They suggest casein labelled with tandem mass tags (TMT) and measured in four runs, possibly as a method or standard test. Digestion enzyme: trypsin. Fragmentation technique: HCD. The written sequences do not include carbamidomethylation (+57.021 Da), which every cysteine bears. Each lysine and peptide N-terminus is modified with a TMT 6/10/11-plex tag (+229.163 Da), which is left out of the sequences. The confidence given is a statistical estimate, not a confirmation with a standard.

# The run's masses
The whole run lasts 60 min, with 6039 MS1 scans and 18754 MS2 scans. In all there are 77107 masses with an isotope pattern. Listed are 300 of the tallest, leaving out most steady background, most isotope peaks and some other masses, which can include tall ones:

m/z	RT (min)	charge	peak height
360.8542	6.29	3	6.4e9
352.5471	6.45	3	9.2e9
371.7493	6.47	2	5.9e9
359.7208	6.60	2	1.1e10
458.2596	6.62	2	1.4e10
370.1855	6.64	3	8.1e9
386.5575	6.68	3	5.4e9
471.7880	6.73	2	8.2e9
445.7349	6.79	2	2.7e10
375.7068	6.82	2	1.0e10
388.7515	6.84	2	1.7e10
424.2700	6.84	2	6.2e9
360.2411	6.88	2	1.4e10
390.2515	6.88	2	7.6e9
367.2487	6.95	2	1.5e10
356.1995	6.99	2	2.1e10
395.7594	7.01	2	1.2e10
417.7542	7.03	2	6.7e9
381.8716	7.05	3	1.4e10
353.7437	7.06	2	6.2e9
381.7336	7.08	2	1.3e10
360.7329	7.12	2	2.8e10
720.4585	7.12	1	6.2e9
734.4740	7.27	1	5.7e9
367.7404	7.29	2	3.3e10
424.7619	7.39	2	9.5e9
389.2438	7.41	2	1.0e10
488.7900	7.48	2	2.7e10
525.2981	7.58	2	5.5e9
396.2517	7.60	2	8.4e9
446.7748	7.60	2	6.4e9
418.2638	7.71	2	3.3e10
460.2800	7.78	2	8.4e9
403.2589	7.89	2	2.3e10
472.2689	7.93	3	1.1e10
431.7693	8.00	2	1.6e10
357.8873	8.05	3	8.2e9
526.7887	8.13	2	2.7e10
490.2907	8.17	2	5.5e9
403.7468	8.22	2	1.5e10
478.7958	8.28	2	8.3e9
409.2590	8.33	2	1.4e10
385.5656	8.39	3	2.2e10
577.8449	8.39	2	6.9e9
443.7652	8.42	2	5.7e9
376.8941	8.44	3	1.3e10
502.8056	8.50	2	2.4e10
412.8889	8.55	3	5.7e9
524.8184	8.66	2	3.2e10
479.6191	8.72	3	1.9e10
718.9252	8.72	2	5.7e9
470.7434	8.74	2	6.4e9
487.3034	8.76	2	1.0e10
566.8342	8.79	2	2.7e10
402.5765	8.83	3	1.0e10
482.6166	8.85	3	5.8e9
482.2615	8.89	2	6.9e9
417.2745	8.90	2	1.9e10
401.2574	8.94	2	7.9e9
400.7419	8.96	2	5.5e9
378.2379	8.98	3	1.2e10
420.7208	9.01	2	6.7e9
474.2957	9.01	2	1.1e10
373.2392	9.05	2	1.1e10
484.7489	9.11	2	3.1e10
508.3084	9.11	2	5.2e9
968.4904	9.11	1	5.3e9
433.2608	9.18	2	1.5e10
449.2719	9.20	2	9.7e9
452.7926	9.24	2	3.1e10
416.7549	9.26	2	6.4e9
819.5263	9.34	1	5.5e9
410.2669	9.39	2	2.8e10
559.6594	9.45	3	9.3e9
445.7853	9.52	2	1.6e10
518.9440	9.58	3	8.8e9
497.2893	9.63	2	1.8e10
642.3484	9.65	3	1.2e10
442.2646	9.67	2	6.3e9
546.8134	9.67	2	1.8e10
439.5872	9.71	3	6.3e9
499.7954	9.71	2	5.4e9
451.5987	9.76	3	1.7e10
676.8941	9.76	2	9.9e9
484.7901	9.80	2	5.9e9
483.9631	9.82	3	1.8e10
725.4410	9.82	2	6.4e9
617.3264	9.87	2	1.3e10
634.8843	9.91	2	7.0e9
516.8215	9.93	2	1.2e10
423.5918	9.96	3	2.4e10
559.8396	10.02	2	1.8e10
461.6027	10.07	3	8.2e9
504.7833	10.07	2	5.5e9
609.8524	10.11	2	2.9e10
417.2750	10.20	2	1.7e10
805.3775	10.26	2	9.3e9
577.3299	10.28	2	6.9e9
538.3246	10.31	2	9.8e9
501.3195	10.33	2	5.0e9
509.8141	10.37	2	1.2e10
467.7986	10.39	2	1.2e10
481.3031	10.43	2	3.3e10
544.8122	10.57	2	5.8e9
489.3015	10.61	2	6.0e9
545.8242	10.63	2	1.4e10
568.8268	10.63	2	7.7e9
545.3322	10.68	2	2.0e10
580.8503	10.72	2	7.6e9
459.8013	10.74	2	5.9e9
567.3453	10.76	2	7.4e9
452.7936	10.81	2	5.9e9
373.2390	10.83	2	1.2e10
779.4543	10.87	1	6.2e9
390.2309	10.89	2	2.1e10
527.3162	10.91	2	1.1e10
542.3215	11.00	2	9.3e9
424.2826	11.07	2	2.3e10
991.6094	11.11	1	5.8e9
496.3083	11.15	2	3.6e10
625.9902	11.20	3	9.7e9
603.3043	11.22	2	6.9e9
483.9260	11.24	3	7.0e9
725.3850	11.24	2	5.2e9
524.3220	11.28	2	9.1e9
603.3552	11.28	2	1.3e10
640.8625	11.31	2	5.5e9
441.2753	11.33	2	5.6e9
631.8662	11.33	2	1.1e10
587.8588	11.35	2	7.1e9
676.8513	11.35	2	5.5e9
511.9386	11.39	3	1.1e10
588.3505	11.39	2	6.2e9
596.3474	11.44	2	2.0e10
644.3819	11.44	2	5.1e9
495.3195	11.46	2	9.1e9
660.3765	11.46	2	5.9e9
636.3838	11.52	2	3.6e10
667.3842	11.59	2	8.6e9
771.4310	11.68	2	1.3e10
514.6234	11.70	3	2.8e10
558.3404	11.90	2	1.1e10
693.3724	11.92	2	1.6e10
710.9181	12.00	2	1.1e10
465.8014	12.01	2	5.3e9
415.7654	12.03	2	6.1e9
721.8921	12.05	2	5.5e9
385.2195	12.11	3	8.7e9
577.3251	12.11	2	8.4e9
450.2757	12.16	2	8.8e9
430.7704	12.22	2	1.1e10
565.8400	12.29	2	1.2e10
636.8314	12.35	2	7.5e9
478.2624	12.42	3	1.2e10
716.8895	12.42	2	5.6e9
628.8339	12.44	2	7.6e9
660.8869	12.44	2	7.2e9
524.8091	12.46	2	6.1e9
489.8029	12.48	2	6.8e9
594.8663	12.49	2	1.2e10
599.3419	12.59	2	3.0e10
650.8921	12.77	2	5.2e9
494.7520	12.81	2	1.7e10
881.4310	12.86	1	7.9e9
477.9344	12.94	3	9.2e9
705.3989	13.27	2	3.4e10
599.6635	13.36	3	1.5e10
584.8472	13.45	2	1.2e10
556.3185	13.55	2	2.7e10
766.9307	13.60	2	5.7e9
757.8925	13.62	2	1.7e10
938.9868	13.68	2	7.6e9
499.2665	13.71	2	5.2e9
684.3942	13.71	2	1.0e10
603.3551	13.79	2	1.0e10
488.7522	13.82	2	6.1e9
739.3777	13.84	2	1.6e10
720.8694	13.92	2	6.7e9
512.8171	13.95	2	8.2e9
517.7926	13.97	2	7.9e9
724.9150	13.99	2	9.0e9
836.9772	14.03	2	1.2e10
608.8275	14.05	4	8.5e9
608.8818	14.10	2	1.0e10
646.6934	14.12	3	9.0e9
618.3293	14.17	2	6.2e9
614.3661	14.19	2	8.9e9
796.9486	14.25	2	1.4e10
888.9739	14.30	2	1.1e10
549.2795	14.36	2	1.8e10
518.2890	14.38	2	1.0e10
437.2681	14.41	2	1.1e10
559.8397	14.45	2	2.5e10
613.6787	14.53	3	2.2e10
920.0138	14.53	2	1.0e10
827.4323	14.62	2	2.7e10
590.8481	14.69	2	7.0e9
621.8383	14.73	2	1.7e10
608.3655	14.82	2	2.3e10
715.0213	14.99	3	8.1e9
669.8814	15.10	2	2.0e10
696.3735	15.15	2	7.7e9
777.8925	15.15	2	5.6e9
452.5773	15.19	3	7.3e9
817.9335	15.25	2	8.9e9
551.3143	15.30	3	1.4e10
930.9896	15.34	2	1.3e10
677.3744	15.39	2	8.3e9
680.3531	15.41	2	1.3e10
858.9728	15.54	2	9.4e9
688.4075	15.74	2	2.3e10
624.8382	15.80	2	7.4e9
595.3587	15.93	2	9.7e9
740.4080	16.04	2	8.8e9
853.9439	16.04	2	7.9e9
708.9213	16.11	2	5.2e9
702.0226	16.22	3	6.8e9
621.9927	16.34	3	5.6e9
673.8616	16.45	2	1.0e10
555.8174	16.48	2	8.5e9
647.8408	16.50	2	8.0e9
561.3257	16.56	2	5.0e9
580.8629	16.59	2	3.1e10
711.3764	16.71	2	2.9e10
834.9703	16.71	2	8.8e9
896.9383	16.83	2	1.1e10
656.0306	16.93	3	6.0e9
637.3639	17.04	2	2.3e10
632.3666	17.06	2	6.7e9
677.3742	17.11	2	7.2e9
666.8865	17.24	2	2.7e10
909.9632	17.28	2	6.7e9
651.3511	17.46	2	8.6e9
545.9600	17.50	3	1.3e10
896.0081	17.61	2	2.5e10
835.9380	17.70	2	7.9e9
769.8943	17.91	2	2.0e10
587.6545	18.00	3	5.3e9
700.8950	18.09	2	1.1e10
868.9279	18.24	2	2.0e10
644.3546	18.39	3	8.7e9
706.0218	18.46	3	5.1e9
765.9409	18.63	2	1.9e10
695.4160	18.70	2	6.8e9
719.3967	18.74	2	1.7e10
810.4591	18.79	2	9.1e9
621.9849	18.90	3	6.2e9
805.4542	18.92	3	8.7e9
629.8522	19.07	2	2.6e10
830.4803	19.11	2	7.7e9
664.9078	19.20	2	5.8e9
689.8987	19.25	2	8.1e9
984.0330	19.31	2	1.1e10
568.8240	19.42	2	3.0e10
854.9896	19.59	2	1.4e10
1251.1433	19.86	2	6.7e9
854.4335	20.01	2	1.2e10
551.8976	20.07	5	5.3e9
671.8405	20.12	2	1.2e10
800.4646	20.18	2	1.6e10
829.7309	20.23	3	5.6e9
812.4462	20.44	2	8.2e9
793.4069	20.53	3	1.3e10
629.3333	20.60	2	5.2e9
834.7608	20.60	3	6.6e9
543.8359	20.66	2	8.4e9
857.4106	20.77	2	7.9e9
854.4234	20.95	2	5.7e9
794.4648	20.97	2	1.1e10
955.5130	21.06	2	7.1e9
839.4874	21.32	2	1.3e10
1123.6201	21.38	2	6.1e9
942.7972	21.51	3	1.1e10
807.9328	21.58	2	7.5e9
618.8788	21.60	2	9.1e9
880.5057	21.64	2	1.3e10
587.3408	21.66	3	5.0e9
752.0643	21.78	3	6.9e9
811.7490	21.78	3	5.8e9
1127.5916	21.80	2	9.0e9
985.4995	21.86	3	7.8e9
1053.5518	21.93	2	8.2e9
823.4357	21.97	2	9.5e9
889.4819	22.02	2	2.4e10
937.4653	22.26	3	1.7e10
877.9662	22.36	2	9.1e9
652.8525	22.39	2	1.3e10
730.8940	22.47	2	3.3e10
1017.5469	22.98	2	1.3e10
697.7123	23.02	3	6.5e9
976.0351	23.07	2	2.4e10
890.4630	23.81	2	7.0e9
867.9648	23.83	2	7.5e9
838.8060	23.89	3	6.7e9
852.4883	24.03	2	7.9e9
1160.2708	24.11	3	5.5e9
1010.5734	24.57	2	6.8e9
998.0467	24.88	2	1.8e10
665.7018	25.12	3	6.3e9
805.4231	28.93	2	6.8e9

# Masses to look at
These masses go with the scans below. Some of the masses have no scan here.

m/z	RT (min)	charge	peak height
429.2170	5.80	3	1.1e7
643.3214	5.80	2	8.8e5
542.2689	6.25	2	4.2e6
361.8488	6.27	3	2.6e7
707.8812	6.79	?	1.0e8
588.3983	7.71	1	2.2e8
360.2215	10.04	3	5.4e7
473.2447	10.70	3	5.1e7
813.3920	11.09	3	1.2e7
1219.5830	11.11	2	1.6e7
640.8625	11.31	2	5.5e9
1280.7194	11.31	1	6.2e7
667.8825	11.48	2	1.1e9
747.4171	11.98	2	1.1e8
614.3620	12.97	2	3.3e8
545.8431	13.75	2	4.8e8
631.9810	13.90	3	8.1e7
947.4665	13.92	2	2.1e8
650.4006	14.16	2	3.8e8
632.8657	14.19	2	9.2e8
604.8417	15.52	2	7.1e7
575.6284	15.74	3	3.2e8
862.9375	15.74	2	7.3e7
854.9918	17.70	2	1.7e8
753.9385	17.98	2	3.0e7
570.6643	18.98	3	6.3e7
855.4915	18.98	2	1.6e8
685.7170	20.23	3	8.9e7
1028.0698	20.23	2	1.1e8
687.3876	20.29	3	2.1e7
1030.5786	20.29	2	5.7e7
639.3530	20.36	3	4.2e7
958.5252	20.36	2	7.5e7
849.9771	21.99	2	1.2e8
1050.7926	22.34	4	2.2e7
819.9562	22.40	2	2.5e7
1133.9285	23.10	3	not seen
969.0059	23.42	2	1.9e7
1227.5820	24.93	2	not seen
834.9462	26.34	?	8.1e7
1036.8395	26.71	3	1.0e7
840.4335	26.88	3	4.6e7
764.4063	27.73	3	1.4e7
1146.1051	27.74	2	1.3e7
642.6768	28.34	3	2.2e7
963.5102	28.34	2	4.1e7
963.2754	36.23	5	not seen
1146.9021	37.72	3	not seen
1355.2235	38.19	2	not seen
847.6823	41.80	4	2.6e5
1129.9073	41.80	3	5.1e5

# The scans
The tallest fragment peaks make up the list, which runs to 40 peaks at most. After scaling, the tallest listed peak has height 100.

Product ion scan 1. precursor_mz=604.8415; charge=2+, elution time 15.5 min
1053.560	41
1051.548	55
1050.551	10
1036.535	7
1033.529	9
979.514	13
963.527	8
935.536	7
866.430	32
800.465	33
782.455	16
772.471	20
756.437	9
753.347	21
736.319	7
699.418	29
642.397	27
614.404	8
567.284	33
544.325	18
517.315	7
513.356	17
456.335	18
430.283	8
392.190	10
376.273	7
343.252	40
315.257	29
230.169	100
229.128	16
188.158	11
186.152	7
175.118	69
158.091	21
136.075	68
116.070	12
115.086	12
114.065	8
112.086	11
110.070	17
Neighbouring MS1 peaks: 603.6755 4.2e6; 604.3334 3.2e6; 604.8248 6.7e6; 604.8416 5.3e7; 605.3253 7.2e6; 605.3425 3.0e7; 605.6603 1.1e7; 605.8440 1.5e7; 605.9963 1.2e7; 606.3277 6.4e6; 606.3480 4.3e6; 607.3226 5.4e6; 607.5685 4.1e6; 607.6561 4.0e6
Candidate sequences:
1. LLGEGTYAR [99%]
Assignments: tag ion (230.169); y1 (175.118); immonium Y (136.075); b1 (343.252); b6 (800.465); y5 (567.284); y8 (866.430); b5 (699.418); a1 (315.257); b4 (642.397); y1-NH3 (158.091); y7 (753.347); a6 (772.471); b2 (456.335); b3 (513.356); b6-H2O (782.455); y2-NH3 (229.128); immonium R-NH3 (112.086); y3-NH3 (392.190); a4 (614.404); b7 (963.527); a7 (935.536); y7-NH3 (736.319)

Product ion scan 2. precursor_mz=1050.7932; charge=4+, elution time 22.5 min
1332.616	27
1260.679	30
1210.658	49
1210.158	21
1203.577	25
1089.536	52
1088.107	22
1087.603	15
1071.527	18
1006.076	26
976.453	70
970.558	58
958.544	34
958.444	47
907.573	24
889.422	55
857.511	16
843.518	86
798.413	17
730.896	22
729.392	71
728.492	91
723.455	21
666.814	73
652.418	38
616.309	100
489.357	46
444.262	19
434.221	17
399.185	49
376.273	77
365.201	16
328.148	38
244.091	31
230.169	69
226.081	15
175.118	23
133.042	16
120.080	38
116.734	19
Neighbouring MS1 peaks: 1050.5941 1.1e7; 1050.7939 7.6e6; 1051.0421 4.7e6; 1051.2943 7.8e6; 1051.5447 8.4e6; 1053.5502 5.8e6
Candidate sequences:
1. VDGDICSLNEFSITGSTYAPEGEVLKN[Deamidated]DKPVR picked at isotope +1 [90%]
Assignments: b4 (616.309); y4 (728.492); y5 (843.518); b5 (729.392); b7 (976.453); tag ion (230.169); y13 2+ (970.558); b6 (889.422); b8 (1089.536); y18 2+ isotope (1210.658); b7-H2O (958.444); immonium F (120.080); y6 (958.544); internal-NE (244.091); y19 2+ (1260.679); b10 (1332.616); y14 2+ (1006.076); b9 (1203.577); y1 (175.118); y15 2+ isotope (1088.107); y18 2+ (1210.158); b2 (444.262); b8-H2O (1071.527); y11 2+ (857.511); immonium C(cam) (133.042); internal-NE-H2O (226.081); y15 2+ (1087.603)

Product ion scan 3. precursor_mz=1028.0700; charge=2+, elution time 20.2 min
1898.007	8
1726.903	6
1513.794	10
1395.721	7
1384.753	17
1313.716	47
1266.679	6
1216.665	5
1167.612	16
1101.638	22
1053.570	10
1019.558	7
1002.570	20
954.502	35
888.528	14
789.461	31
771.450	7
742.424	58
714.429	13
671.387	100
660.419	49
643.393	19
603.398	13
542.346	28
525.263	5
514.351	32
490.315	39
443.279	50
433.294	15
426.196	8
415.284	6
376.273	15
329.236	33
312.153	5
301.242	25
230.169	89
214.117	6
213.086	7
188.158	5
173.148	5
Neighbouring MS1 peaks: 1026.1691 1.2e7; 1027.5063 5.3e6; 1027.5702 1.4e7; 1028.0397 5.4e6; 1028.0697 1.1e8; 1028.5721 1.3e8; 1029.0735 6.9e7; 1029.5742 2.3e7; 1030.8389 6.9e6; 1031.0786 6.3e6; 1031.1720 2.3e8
Candidate sequences:
1. VNVEAPDVNVEGLGGK [99%]
Assignments: b4 (671.387); tag ion (230.169); b5 (742.424); b2 (443.279); y5 (660.419); y11 (1313.716); y3 (490.315); b7 (954.502); b1 (329.236); a3 (514.351); y6 (789.461); b3 (542.346); a1 (301.242); y9 (1101.638); y8 (1002.570); y5-NH3 (643.393); y12 (1384.753); b9 (1167.612); y2 (433.294); y1 (376.273); y7 (888.528); a5 (714.429); y4 (603.398); y13 (1513.794); b8 (1053.570); internal-PDVN (426.196); internal-PD (213.086); b11 (1395.721); prec-NH3 2+ (1019.558); y6-H2O (771.450); a2 (415.284); b10 (1266.679); internal-NV (214.117); y15 (1726.903); y10 (1216.665); internal-PDVNV (525.263); internal-PDV (312.153)

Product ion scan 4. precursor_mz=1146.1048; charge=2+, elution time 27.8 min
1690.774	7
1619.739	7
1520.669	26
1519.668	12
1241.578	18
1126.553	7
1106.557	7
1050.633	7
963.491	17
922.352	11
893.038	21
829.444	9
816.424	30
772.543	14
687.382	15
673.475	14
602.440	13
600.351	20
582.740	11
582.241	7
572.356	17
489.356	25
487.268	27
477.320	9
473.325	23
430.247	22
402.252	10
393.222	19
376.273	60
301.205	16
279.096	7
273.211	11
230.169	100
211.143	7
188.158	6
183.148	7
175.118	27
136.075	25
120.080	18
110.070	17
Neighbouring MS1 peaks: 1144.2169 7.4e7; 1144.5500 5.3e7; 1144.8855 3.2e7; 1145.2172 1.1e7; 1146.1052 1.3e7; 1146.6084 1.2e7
Candidate sequences:
1. AEGISEFYDYDVALIK [99%]
Assignments: tag ion (230.169); y1 (376.273); b6 (816.424); b3 (487.268); immonium Y (136.075); y2 (489.356); b2 (430.247); b4 (600.351); b9 (1241.578); immonium F (120.080); b7 (963.491); a4 (572.356); b1 (301.205); b5 (687.382); y4 (673.475); y5 (772.543); y3 (602.440); b11 (1519.668); a1 (273.211); a2 (402.252); internal-YD (279.096); y7 (1050.633); b8 (1126.553)

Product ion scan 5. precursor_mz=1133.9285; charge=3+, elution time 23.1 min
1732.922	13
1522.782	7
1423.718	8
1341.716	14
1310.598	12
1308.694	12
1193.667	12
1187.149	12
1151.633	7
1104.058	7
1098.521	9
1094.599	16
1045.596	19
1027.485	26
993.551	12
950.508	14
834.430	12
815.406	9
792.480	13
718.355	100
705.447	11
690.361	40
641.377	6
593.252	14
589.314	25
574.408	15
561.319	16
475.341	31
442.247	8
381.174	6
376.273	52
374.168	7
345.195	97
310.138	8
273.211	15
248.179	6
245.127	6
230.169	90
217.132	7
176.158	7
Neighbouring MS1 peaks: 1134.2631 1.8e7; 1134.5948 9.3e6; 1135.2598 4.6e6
Candidate sequences:
1. DPFEPPDAPDKPIVDDVTSNSMVVK [99%]
Assignments: b4 (718.355); b1 (345.195); tag ion (230.169); y1 (376.273); a4 (690.361); y2 (475.341); b7 (1027.485); b3 (589.314); y15 2+ (1045.596); a3 (561.319); y8 (1094.599); y3 (574.408); internal-PPDAPD (593.252); y21 2+ (1341.716); y14 (1732.922); y5 (792.480); y9 (1193.667); b11 2+ (834.430); y10 (1308.694); b10 (1310.598); y7 (993.551); y18 2+ (1187.149); y4 (705.447); b8 (1098.521); b5 (815.406); y11 (1423.718); internal-PPD (310.138); b2 (442.247); internal-PF-CO (217.132); b16 2+ (1104.058); y17 2+ (1151.633); y12 (1522.782); internal-PFE (374.168); internal-PPDA (381.174); internal-APDK (641.377); internal-PF (245.127)

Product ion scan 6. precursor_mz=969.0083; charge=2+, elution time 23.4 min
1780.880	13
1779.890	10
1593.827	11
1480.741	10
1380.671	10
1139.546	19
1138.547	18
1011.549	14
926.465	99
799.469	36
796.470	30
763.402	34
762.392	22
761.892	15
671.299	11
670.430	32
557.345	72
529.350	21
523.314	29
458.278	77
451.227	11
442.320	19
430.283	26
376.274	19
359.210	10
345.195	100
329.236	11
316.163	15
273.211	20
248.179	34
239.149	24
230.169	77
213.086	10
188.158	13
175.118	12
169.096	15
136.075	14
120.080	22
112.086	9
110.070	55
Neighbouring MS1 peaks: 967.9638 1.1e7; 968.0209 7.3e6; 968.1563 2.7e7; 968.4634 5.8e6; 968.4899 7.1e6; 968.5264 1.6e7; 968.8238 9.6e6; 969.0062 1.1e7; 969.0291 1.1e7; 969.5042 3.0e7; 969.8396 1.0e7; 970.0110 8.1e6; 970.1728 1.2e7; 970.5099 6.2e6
Candidate sequences:
1. DLVIEPDVRPAFSSY [99%]
Assignments: b1 (345.195); y8 (926.465); tag ion (230.169); b2 (458.278); b3 (557.345); b5 (799.469); b4 (670.430); a2 (430.283); immonium F (120.080); a3 (529.350); y10 isotope (1139.546); y10 (1138.547); internal-PA (169.096); internal-PAF (316.163); immonium Y (136.075); b7 (1011.549); y6 (671.299); internal-PD (213.086); y12 (1380.671); immonium R-NH3 (112.086)

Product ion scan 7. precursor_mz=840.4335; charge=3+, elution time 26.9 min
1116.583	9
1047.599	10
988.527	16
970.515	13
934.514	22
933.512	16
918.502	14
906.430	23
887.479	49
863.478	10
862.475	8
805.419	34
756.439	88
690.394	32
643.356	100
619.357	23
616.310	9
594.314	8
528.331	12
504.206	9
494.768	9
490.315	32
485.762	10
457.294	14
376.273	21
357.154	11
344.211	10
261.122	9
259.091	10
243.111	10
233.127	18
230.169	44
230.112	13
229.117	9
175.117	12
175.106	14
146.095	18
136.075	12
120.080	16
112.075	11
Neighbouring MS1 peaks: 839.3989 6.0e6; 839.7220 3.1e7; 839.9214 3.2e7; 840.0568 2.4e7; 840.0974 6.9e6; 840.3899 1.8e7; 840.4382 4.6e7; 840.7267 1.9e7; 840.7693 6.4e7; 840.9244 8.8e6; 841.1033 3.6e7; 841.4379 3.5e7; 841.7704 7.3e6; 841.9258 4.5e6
Candidate sequences:
1. NIADLMTQAGVEELDAENK [99%]
Assignments: b4 (643.356); b5 (756.439); b6 (887.479); tag ion (230.169); y5 (805.419); y2 (490.315); y4 (690.394); y3 (619.357); y1 (376.273); b7 (988.527); y6 (918.502); b2 (457.294); b7-H2O (970.515); internal-TQ (230.112); b3 (528.331); internal-EE (259.091); b1 (344.211); internal-DL (229.117); b8 (1116.583)

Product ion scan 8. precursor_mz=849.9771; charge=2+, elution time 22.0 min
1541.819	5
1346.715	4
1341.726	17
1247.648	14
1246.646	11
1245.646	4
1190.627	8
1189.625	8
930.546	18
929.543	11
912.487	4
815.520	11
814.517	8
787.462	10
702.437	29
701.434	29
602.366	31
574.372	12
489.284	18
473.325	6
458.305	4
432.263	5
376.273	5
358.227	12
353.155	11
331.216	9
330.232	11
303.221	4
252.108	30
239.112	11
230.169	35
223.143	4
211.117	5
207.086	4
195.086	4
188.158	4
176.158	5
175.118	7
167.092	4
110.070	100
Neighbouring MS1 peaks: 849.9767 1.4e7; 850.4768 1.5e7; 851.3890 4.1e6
Candidate sequences:
1. QPGAITDLSEAVLR [90%]
Assignments: tag ion (230.169); y13 (1341.726); b1 (358.227); a1 (330.232); y7 (787.462); y1 (175.118); b7 (912.487); y4 (458.305)

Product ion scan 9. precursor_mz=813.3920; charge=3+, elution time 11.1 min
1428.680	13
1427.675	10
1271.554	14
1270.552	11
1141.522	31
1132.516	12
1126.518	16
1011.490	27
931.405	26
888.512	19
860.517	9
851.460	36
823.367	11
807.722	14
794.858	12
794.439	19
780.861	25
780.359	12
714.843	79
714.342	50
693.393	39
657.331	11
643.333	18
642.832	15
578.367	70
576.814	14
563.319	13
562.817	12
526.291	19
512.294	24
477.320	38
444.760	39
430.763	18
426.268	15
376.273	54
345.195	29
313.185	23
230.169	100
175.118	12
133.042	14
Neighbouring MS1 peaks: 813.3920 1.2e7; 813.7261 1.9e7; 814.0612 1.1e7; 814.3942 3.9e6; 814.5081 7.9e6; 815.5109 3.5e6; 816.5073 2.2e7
Candidate sequences:
1. DKGEYTCDCGTDTTK [99%]
Assignments: tag ion (230.169); b8 2+ isotope (714.843); y3 (578.367); y1 (376.273); b8 2+ (714.342); b4 2+ (444.760); y4 (693.393); y2 (477.320); y6 (851.460); b1 (345.195); y7 (1011.490); b5 2+ (526.291); y5 (794.439); b4 (888.512); y8 (1126.518); prec-NH3 3+ (807.722); b6 2+ (576.814); immonium C(cam) (133.042); b8 isotope (1428.680); b8 (1427.675); a4 (860.517)

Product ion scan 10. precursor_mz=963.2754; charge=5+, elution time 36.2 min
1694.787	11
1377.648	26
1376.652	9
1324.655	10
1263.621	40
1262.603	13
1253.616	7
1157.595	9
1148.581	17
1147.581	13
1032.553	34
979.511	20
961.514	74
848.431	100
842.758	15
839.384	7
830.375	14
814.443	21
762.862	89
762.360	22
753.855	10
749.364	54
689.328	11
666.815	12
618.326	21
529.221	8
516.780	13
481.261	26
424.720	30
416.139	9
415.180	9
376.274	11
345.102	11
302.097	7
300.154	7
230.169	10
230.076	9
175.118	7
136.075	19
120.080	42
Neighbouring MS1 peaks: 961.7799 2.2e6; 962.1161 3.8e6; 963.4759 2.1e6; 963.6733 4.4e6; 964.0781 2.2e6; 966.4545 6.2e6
Candidate sequences:
1. LNEIDFYEAFM[Oxidation]EEPVTIPDKPNSEEEIVSFVEEHRR [60%]
Assignments: b6 (961.514); immonium F (120.080); y19 2+ (1263.621); b5 (814.443); y23 3+ (979.511); immonium Y (136.075); y17-H2O 2+ (1148.581); y19 3+ (842.758); tag ion (230.169); b9 (1324.655); y17 2+ (1157.595); b8 (1253.616); y1 (175.118)

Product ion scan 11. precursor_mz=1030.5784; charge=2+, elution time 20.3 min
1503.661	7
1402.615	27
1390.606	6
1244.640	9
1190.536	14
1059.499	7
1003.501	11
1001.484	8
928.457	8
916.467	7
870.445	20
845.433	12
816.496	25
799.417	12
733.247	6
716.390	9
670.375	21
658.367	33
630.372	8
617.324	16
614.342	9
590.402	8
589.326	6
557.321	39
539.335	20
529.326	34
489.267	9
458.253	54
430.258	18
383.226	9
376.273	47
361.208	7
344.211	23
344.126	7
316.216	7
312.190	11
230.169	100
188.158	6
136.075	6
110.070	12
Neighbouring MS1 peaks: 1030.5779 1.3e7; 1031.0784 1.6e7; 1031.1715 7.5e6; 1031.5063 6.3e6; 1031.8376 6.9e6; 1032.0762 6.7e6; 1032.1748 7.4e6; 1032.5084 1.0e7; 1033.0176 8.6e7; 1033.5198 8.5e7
Candidate sequences:
1. MQQVEASLQPETLK [90%]
Assignments: tag ion (230.169); y1 (376.273); y7 2+ (529.326); y5 (816.496); b3 (617.324); b5 (845.433); b7 (1003.501); b2 (489.267); b4 (716.390); b9 (1244.640); y3 (590.402); b6 (916.467); b1 (361.208); a3 (589.326)

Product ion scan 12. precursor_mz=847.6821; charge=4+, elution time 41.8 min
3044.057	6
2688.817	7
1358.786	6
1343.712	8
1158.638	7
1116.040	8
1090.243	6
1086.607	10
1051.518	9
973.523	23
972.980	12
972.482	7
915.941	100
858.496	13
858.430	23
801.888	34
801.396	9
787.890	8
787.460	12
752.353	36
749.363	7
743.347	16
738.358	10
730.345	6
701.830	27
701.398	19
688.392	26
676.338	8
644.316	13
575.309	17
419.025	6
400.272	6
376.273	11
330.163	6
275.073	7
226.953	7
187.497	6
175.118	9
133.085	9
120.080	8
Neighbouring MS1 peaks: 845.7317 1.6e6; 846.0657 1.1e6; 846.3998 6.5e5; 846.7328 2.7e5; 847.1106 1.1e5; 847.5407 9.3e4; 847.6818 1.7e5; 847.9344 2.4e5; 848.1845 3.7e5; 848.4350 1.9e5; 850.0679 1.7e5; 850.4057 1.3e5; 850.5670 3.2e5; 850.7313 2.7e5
Candidate sequences:
1. AVVSDERGEDDTVLDLTGEALDAVLTELGR [99%]
Assignments: b15 2+ (915.941); b12 2+ (752.353); b13 2+ (801.888); b11 2+ (701.830); y6 (688.392); b14 2+ (858.430); y9 (973.523); b5 (701.398); y5 (575.309); b12-H2O 2+ (743.347); y8 (858.496); b10 2+ (644.316); b16 2+ isotope (972.980); y7 (787.460); y10 (1086.607); b18 2+ (1051.518); y1 (175.118); b19 2+ (1116.040); y13 (1343.712); b16 2+ (972.482); internal-DLT (330.163); b2 (400.272)

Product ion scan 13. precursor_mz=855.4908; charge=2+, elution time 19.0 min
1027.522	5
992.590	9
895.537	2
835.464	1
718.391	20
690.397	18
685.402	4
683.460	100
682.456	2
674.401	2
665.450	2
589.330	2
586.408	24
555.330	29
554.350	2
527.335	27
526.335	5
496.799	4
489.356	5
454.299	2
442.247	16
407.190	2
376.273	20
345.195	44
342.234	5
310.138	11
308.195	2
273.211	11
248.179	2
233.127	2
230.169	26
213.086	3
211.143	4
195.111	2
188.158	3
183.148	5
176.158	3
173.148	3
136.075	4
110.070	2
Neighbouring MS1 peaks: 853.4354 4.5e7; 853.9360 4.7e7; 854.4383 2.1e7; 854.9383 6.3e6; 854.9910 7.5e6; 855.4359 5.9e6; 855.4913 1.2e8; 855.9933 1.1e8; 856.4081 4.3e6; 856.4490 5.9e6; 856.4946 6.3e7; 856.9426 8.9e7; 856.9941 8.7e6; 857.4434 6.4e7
Candidate sequences:
1. DPIYPPDPPIK [99%]
Assignments: y4 (683.460); b1 (345.195); b3 (555.330); a3 (527.335); tag ion (230.169); y3 (586.408); b4 (718.391); y1 (376.273); a4 (690.397); b2 (442.247); internal-PPD (310.138); y7 (992.590); internal-PI-CO (183.148); y2 (489.356); b7 (1027.522); internal-PI (211.143); y7 2+ (496.799); immonium Y (136.075); internal-PD (213.086); internal-PPDP (407.190); y6 (895.537); internal-PPI (308.195); y4-H2O (665.450); internal-PP (195.111)

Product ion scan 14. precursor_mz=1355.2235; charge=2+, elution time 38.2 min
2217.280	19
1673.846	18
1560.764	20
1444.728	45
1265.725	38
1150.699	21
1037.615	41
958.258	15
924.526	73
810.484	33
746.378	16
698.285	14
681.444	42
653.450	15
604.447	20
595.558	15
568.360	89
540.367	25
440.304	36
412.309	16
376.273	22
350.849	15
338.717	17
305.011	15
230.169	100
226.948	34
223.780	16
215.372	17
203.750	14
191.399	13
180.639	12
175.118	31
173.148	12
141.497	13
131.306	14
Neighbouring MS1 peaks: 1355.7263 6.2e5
Candidate sequences:
1. PLQIENIIDQEVQTLSGGELQR [90%]
Assignments: tag ion (230.169); b3 (568.360); b6 (924.526); y13 (1444.728); b4 (681.444); b7 (1037.615); b9 (1265.725); b2 (440.304); b5 (810.484); y1 (175.118); a3 (540.367); b8 (1150.699); a2 (412.309); y7 (746.378); a4 (653.450)

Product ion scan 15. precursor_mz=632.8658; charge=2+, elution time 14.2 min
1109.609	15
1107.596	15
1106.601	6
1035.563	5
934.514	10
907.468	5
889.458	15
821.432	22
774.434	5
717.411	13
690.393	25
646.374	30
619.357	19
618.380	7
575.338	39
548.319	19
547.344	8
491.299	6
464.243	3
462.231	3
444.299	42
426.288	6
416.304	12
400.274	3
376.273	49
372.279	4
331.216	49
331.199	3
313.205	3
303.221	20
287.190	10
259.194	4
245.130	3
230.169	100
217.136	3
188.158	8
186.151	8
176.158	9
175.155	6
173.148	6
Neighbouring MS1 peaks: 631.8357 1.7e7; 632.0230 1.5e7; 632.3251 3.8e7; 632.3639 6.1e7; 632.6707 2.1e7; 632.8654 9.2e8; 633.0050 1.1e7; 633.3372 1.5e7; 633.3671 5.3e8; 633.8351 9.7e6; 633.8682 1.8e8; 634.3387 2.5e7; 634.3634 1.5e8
Candidate sequences:
1. TLMAAGDK [99%]
Assignments: tag ion (230.169); y1 (376.273); b1 (331.216); b2 (444.299); b3 (575.338); b4 (646.374); y5 (690.393); y6 (821.432); a1 (303.221); y4 (619.357); y3 (548.319); b7 (889.458); b5 (717.411); a2 (416.304); y7 (934.514); a3 (547.344); a4 (618.380); y2 (491.299); b2-H2O (426.288); b6 (774.434); internal-LM-CO (217.136); internal-LM (245.130)

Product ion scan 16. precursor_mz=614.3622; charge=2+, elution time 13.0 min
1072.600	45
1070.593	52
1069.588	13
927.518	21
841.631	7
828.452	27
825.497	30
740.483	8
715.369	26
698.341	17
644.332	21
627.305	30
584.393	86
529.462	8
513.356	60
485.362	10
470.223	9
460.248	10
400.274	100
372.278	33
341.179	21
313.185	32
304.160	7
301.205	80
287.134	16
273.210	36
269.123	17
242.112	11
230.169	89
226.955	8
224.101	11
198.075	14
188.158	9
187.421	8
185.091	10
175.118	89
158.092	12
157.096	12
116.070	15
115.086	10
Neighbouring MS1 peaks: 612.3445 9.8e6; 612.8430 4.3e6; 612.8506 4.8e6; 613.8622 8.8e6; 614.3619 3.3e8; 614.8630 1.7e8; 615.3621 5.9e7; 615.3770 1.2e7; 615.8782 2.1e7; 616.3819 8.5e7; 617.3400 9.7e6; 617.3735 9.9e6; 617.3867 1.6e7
Candidate sequences:
1. AVIAPSGVER [99%]
Assignments: b2 (400.274); tag ion (230.169); y1 (175.118); b4 (584.393); b1 (301.205); b3 (513.356); a1 (273.210); a2 (372.278); y6-NH3 (627.305); b7 (825.497); y8 (828.452); y7 (715.369); y6 (644.332); y9 (927.518); internal-PSGV (341.179); y7-NH3 (698.341); y2-NH3 (287.134); y1-NH3 (158.092); internal-GV (157.096); internal-PSG (242.112); internal-PSG-H2O (224.101); internal-PS (185.091); y4 (460.248); a3 (485.362); internal-PSGVE (470.223); y2 (304.160)

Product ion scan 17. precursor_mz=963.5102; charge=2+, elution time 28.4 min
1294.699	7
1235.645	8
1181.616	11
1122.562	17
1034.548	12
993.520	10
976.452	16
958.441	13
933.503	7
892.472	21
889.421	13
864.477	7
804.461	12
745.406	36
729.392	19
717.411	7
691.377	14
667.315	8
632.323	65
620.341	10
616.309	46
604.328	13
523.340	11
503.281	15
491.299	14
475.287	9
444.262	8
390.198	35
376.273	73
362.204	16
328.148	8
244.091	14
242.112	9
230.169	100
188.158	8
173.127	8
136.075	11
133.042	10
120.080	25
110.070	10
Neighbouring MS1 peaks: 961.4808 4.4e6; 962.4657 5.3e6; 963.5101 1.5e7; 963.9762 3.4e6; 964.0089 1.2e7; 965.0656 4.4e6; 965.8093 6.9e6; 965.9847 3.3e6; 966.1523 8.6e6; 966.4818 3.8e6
Candidate sequences:
1. CLELFTELAEDK [99%]
Assignments: tag ion (230.169); y1 (376.273); b3 (632.323); b4 (745.406); b1 (390.198); immonium F (120.080); b5 (892.472); b7 (1122.562); a1 (362.204); b2 (503.281); y2 (491.299); y4 (691.377); a3 (604.328); y5 (804.461); y7 (1034.548); y8 (1181.616); y3 (620.341); immonium C(cam) (133.042); b6 (993.520); a2 (475.287); b8 (1235.645); a4 (717.411); y6 (933.503); y9 (1294.699); a5 (864.477)

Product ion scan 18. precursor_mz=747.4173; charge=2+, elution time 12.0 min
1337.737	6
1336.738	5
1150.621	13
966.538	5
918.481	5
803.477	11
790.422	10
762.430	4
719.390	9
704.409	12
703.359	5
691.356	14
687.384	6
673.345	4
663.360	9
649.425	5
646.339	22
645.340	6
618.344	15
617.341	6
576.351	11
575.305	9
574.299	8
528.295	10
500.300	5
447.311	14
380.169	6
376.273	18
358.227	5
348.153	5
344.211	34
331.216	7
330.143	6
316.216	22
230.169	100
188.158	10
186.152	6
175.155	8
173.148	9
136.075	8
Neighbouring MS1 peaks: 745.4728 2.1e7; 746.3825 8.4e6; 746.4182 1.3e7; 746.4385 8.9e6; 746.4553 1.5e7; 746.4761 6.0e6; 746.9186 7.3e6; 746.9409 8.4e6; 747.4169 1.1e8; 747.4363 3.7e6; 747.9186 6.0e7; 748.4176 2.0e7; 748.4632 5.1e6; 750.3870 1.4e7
Candidate sequences:
1. NPSYVQEAK [99%]
Assignments: tag ion (230.169); b1 (344.211); a1 (316.216); y1 (376.273); b4 (691.356); y2 (447.311); y8 (1150.621); y4 (704.409); y5 (803.477); y3 (576.351); b3 (528.295); b5 (790.422); a4 (663.360); immonium Y (136.075); internal-PSY-H2O (330.143); y4-NH3 (687.384); a3 (500.300); y6 (966.538); internal-PSY (348.153); b6 (918.481); a5 (762.430); b4-H2O (673.345)

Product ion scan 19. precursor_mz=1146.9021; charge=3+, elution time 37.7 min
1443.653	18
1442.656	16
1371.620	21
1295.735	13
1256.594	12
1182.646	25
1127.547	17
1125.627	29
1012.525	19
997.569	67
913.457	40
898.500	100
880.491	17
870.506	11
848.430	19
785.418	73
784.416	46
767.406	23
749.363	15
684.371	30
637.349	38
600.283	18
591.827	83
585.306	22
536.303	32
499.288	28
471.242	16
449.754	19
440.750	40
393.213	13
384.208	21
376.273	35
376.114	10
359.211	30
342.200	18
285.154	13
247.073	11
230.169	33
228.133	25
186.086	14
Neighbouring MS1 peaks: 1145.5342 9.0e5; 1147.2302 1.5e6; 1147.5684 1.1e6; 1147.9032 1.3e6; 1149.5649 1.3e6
Candidate sequences:
1. EPEVTIVQGLVDMEVQADEDVEFTCK [99%]
Assignments: b6 (898.500); b5 (785.418); b7 (997.569); y4 (784.416); y5 (913.457); y3 (637.349); y1 (376.273); tag ion (230.169); y2 (536.303); b1 (359.211); b4 (684.371); b8 (1125.627); internal-VQ (228.133); b9 (1182.646); b5-H2O (767.406); b3 (585.306); y9 (1371.620); y6 (1012.525); y10 isotope (1443.653); b6-H2O (880.491); y7 (1127.547); y10 (1442.656); internal-QG (186.086); b10 (1295.735); internal-VQG (285.154); y8 (1256.594); a6 (870.506); internal-DM (247.073); internal-DME (376.114)

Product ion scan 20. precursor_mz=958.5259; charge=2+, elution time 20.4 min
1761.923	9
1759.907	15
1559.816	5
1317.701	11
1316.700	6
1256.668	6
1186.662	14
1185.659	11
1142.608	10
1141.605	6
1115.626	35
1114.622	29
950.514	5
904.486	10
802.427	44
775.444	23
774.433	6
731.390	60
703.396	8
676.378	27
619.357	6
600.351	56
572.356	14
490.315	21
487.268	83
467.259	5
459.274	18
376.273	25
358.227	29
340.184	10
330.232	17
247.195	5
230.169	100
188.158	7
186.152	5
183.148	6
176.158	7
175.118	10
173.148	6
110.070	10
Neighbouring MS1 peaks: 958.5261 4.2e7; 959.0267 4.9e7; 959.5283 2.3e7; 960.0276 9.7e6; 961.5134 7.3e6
Candidate sequences:
1. QEIMAPLEVGENK [99%]
Assignments: tag ion (230.169); b2 (487.268); b4 (731.390); b3 (600.351); b5 (802.427); y8 isotope (1115.626); y8 (1114.622); b1 (358.227); y4 (676.378); y1 (376.273); y5 (775.444); y2 (490.315); a2 (459.274); a1 (330.232); a3 (572.356); y9 isotope (1186.662); y9 (1185.659); internal-PLE (340.184); y6 (904.486); a4 (703.396); b8 (1141.605); y10 (1316.700); a5 (774.433); y3 (619.357)

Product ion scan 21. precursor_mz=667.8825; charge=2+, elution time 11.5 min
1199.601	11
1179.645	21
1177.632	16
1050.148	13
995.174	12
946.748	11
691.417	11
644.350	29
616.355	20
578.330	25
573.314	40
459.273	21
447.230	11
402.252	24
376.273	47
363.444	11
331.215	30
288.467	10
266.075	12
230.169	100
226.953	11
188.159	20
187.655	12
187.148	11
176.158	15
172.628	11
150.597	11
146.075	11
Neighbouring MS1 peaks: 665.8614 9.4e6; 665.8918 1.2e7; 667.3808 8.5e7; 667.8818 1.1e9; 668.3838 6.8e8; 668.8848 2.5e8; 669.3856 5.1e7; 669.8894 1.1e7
Candidate sequences:
1. TAGNALSDK [99%]
Assignments: tag ion (230.169); y1 (376.273); b4 (573.314); b1 (331.215); b5 (644.350); y3 (578.330); b2 (402.252); b3 (459.273); a5 (616.355); y4 (691.417)

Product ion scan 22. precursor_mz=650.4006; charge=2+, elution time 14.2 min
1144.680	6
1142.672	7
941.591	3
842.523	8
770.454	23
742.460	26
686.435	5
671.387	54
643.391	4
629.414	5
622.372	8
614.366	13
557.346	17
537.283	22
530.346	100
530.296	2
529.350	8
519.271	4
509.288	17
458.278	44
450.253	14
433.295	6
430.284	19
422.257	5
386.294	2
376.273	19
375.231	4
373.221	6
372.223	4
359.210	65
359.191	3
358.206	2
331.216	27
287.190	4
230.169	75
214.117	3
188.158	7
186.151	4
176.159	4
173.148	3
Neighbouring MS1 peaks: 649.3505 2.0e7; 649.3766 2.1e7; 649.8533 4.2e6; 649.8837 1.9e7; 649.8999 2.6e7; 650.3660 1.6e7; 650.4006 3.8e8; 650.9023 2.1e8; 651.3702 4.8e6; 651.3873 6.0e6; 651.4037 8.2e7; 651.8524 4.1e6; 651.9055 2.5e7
Candidate sequences:
1. EVVGGVPGK [99%]
Assignments: y3 (530.346); tag ion (230.169); b1 (359.210); b5 (671.387); b2 (458.278); a1 (331.216); a6 (742.460); b6 (770.454); y1 (376.273); a2 (430.284); b3 (557.346); b4 (614.366); a3 (529.350); y7 (842.523); y2 (433.295); y5 (686.435); y4 (629.414); a5 (643.391); y8 (941.591); internal-VGG (214.117)

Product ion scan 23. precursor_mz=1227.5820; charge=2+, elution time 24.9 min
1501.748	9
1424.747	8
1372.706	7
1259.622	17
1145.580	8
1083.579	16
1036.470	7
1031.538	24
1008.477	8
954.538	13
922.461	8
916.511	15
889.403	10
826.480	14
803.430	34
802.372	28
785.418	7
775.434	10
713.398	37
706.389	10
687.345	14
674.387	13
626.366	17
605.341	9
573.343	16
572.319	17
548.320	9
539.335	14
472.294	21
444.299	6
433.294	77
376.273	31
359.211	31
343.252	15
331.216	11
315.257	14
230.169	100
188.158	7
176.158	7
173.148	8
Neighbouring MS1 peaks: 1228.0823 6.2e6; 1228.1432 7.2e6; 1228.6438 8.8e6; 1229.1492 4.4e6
Candidate sequences:
1. INDDDSFTTFFSETGN[Deamidated]GK [99%]
Assignments: tag ion (230.169); y2 (433.294); y1 (376.273); b5 (802.372); b3 (572.319); b1 (343.252); b4 (687.345); a1 (315.257); b6 (889.403); y5 (706.389); y4 (605.341); y3 (548.320); a7 (1008.477); y7 (922.461); b7 (1036.470)

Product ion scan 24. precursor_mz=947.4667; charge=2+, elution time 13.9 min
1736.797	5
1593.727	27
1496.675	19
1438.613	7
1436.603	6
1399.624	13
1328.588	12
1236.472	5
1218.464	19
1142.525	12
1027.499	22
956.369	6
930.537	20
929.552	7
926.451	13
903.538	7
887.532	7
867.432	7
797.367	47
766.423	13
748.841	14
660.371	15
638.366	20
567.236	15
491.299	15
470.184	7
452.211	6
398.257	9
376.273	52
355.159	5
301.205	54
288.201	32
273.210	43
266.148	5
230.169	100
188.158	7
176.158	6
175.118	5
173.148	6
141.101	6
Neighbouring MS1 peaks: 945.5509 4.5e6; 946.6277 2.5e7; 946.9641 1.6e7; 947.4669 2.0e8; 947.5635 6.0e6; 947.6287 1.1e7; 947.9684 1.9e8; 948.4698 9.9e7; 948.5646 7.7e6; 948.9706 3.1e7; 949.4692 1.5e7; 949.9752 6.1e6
Candidate sequences:
1. APPAGEDTCQFDK [99%]
Assignments: tag ion (230.169); b1 (301.205); y1 (376.273); y12 2+ (797.367); a1 (273.210); y12 (1593.727); y6 (1027.499); y3 (638.366); y11 (1496.675); internal-PPAGED (567.236); y2 (491.299); y11 2+ (748.841); y4 (766.423); y10 (1399.624); y5 (926.451); y7 (1142.525); y9 (1328.588); b2 (398.257); b7 (867.432); internal-PAGED (470.184); internal-PPAGE (452.211); internal-PPA (266.148); internal-PAGE (355.159)

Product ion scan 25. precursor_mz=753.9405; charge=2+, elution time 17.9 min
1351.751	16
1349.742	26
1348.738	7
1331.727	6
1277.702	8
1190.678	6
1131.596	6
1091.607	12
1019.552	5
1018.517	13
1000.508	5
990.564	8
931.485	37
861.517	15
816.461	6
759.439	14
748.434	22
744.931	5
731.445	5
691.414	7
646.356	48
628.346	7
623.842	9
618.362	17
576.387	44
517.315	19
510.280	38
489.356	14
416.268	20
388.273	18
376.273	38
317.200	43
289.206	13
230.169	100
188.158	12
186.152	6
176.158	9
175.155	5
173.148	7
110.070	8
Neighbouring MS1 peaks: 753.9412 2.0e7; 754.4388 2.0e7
Candidate sequences:
1. SVTELGDSLK [99%]
Assignments: tag ion (230.169); b4 (646.356); y3 (576.387); b1 (317.200); y1 (376.273); b7 (931.485); y5 (748.434); b2 (416.268); b3 (517.315); a2 (388.273); a4 (618.362); y6 (861.517); b5 (759.439); y2 (489.356); b8 (1018.517); a1 (289.206); y8 (1091.607); y7 (990.564); y4 (691.414); b4-H2O (628.346); b6 (816.461); b9 (1131.596); y9 (1190.678); a5 (731.445); prec-H2O 2+ (744.931); b8-H2O (1000.508)

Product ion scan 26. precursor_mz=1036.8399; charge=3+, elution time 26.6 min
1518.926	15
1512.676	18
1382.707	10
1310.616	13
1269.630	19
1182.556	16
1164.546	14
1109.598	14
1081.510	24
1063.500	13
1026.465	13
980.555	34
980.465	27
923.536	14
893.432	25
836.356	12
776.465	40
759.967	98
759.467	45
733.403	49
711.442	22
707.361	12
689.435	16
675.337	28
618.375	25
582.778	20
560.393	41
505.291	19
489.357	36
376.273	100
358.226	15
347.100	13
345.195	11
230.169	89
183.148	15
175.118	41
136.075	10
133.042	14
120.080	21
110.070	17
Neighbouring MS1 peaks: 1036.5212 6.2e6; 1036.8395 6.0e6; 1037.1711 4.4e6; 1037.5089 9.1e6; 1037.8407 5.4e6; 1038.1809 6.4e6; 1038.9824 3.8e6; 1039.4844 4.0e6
Candidate sequences:
1. QFLDCSTTQSDLTLCEGFSEALK [99%]
Assignments: y1 (376.273); tag ion (230.169); b4 (733.403); y3 (560.393); y5 (776.465); y2 (489.357); y7 (980.555); b6 (980.465); b5 (893.432); b3 (618.375); b7 (1081.510); immonium F (120.080); b2 (505.291); y9 (1269.630); b11 (1512.676); b8 (1182.556); y4 (689.435); b1 (358.226); y8 (1109.598); b8-H2O (1164.546); y6 (923.536); immonium C(cam) (133.042); b9 (1310.616); b7-H2O (1063.500); internal-CEG (347.100); y10 (1382.707)

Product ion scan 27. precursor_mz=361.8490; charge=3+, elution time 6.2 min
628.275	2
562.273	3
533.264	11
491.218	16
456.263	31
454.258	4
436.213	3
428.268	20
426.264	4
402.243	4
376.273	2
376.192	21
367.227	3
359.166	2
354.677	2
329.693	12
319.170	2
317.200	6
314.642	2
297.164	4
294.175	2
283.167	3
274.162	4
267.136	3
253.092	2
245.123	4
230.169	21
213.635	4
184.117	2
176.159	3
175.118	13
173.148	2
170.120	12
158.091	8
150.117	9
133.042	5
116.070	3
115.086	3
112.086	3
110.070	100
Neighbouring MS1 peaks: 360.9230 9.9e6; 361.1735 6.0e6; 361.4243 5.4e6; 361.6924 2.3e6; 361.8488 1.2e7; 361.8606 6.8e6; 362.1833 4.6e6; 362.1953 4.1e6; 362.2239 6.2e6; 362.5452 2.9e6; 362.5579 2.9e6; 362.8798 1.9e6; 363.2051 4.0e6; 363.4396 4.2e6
Candidate sequences:
1. PEHDGGSR [98%]
Assignments: immonium H (110.070); b2 (456.263); tag ion (230.169); y4 (376.192); a2 (428.268); y5 (491.218); y1 (175.118); y1-NH3 (158.091); b3 2+ (297.164); y2-NH3 (245.123); immonium R-NH3 (112.086); b4 2+ (354.677); y6 2+ (314.642); y3 (319.170); y4-NH3 (359.166); internal-HD (253.092); y6 (628.275)

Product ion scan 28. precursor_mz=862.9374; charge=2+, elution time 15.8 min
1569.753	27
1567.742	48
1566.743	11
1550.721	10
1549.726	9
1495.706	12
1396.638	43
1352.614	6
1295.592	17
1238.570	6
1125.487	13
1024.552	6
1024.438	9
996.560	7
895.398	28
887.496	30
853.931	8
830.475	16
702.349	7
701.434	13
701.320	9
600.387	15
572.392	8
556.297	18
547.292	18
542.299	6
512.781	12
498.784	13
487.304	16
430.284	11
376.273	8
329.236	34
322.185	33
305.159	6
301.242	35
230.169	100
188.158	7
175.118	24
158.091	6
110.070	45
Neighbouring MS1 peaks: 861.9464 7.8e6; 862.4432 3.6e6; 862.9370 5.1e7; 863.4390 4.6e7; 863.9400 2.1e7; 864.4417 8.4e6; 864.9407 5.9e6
Candidate sequences:
1. VTGLTEGHSYEFR [99%]
Assignments: tag ion (230.169); immonium H (110.070); y12 (1396.638); a1 (301.242); b1 (329.236); y2 (322.185); b7 (887.496); y7 (895.398); y1 (175.118); b9 2+ (556.297); b9-H2O 2+ (547.292); y11 (1295.592); b6 (830.475); b3 (487.304); b4 (600.387); y9 (1125.487); b5 (701.434); b8 2+ (512.781); b2 (430.284); y8 (1024.438); y5 (701.320); a4 (572.392); prec-H2O 2+ (853.931); b11 2+ (702.349); a8 (996.560); y2-NH3 (305.159); y1-NH3 (158.091); b8 (1024.552); y10 (1238.570)

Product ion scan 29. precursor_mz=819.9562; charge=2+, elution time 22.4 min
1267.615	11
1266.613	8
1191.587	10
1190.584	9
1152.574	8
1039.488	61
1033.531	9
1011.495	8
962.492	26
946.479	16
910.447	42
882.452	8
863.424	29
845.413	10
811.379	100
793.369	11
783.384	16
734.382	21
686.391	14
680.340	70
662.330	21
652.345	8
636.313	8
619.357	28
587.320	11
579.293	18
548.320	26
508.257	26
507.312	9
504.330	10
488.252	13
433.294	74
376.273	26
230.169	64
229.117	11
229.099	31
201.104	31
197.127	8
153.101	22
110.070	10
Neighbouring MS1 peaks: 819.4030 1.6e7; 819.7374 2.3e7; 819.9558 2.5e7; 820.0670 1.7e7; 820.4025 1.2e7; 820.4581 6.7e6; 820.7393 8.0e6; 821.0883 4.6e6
Candidate sequences:
1. EEVVFEAVMK [90%]
Assignments: tag ion (230.169); y1 (376.273); b6 (962.492); b4 (686.391); b2 (488.252); b3 (587.320); b7 (1033.531); y2 (507.312)

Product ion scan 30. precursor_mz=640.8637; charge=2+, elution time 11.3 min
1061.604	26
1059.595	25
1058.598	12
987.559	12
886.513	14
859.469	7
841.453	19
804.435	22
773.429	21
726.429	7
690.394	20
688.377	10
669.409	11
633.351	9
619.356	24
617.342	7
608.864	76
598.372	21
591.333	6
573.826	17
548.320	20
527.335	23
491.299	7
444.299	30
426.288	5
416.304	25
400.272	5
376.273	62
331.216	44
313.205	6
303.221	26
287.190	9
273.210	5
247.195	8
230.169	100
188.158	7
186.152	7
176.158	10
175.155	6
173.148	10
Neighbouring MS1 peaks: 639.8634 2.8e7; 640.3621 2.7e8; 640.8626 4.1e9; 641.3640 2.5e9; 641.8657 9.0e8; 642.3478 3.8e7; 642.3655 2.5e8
Compared with scan 15, the neutral mass is about 16.00 Da heavier. Shared peaks include scan 15's b1, b2, y1, y2, y3, y4 and y5. Shifted by that mass: scan 15's b3 to 591.333.
Candidate sequences:
1. TLM[Oxidation]AAGDK [99%]
Assignments: tag ion (230.169); prec-CH4SO 2+ (608.864); y1 (376.273); b1 (331.216); b2 (444.299); a1 (303.221); a2 (416.304); y4 (619.356); b3-CH4SO (527.335); y6-CH4SO (773.429); b4-CH4SO (598.372); y5 (690.394); y3 (548.320); b7-CH4SO (841.453); y7-CH4SO (886.513); b5-CH4SO (669.409); y2 (491.299); b6-CH4SO (726.429); b3 (591.333); b2-H2O (426.288)

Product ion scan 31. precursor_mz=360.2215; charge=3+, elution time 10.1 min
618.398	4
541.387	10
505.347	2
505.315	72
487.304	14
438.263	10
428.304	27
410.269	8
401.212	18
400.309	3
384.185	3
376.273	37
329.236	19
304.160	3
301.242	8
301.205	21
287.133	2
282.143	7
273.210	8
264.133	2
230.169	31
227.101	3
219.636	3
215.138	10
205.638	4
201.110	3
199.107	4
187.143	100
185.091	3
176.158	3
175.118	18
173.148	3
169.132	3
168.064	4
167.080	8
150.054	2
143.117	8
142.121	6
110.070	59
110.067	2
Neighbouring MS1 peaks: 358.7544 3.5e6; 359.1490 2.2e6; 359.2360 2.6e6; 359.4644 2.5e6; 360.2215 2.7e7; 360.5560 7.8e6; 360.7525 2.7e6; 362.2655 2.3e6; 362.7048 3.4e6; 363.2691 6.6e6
Candidate sequences:
1. VVLHPER [98%]
Assignments: immonium H (110.070); tag ion (230.169); b2 (428.304); b1 (329.236); y3 (401.212); y1 (175.118); b3 (541.387); a1 (301.242); y3-NH3 (384.185); a2 (400.309); y2 (304.160); y3 2+ (201.110); y2-NH3 (287.133)

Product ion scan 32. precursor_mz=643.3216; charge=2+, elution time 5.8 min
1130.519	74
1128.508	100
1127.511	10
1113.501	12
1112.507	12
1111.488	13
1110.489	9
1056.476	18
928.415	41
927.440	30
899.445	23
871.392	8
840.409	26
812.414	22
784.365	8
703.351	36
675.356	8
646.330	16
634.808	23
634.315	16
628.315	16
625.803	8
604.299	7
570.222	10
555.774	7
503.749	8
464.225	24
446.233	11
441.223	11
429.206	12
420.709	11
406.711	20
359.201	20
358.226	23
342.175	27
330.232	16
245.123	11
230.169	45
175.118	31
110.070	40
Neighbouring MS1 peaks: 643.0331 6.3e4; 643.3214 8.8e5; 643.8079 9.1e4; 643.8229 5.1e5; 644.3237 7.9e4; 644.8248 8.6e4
Candidate sequences:
1. QGSGSGHSPSR [99%]
Assignments: tag ion (230.169); y10 (928.415); immonium H (110.070); b6 (703.351); y1 (175.118); b8 (927.440); y3-NH3 (342.175); b7 (840.409); b8 2+ (464.225); prec-NH3 2+ (634.808); b1 (358.226); a8 (899.445); a7 (812.414); y3 (359.201); b5-H2O (628.315); a1 (330.232); prec-H2O 2+ (634.315); b5 (646.330); y4-NH3 (429.206); b7 2+ (420.709); y4 (446.233); y2-NH3 (245.123); a6 (675.356); y8 (784.365); b9-H2O 2+ (503.749); y9 (871.392)

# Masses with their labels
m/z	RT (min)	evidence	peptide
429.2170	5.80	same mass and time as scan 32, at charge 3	QGSGSGHSPSR
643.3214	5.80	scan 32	QGSGSGHSPSR
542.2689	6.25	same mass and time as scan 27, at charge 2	PEHDGGSR
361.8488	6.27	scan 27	PEHDGGSR
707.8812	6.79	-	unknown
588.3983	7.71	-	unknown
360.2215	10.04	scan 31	VVLHPER
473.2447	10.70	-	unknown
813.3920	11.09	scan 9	DKGEYTCDCGTDTTK
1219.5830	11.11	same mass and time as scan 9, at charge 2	DKGEYTCDCGTDTTK
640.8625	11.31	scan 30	TLM[Oxidation]AAGDK
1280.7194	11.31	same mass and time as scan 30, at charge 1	TLM[Oxidation]AAGDK
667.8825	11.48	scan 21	TAGNALSDK
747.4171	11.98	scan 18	NPSYVQEAK
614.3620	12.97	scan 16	AVIAPSGVER
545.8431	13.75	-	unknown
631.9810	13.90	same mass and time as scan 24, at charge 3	APPAGEDTCQFDK
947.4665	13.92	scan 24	APPAGEDTCQFDK
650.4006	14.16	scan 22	EVVGGVPGK
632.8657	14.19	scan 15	TLMAAGDK
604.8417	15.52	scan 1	LLGEGTYAR
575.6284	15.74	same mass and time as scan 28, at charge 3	VTGLTEGHSYEFR
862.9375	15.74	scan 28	VTGLTEGHSYEFR
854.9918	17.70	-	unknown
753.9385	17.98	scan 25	SVTELGDSLK
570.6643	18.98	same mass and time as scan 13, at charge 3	DPIYPPDPPIK
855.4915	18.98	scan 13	DPIYPPDPPIK
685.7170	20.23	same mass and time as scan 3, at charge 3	VNVEAPDVNVEGLGGK
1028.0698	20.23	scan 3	VNVEAPDVNVEGLGGK
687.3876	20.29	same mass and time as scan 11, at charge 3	MQQVEASLQPETLK
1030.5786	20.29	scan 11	MQQVEASLQPETLK
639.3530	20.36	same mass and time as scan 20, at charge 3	QEIMAPLEVGENK
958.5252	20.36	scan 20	QEIMAPLEVGENK
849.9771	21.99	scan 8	QPGAITDLSEAVLR
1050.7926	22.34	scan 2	VDGDICSLNEFSITGSTYAPEGEVLKN[Deamidated]DKPVR picked at isotope +1
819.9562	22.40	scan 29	EEVVFEAVMK
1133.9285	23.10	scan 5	DPFEPPDAPDKPIVDDVTSNSMVVK
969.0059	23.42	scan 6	DLVIEPDVRPAFSSY
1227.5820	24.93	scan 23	INDDDSFTTFFSETGN[Deamidated]GK
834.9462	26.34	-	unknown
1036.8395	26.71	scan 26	QFLDCSTTQSDLTLCEGFSEALK
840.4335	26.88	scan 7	NIADLMTQAGVEELDAENK
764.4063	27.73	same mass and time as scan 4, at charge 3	AEGISEFYDYDVALIK
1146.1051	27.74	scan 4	AEGISEFYDYDVALIK
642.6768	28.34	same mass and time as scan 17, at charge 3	CLELFTELAEDK
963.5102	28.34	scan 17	CLELFTELAEDK
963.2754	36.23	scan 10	LNEIDFYEAFM[Oxidation]EEPVTIPDKPNSEEEIVSFVEEHRR (uncertain)
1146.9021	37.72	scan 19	EPEVTIVQGLVDMEVQADEDVEFTCK
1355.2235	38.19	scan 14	PLQIENIIDQEVQTLSGGELQR
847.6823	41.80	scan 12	AVVSDERGEDDTVLDLTGEALDAVLTELGR
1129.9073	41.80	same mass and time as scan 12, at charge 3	AVVSDERGEDDTVLDLTGEALDAVLTELGR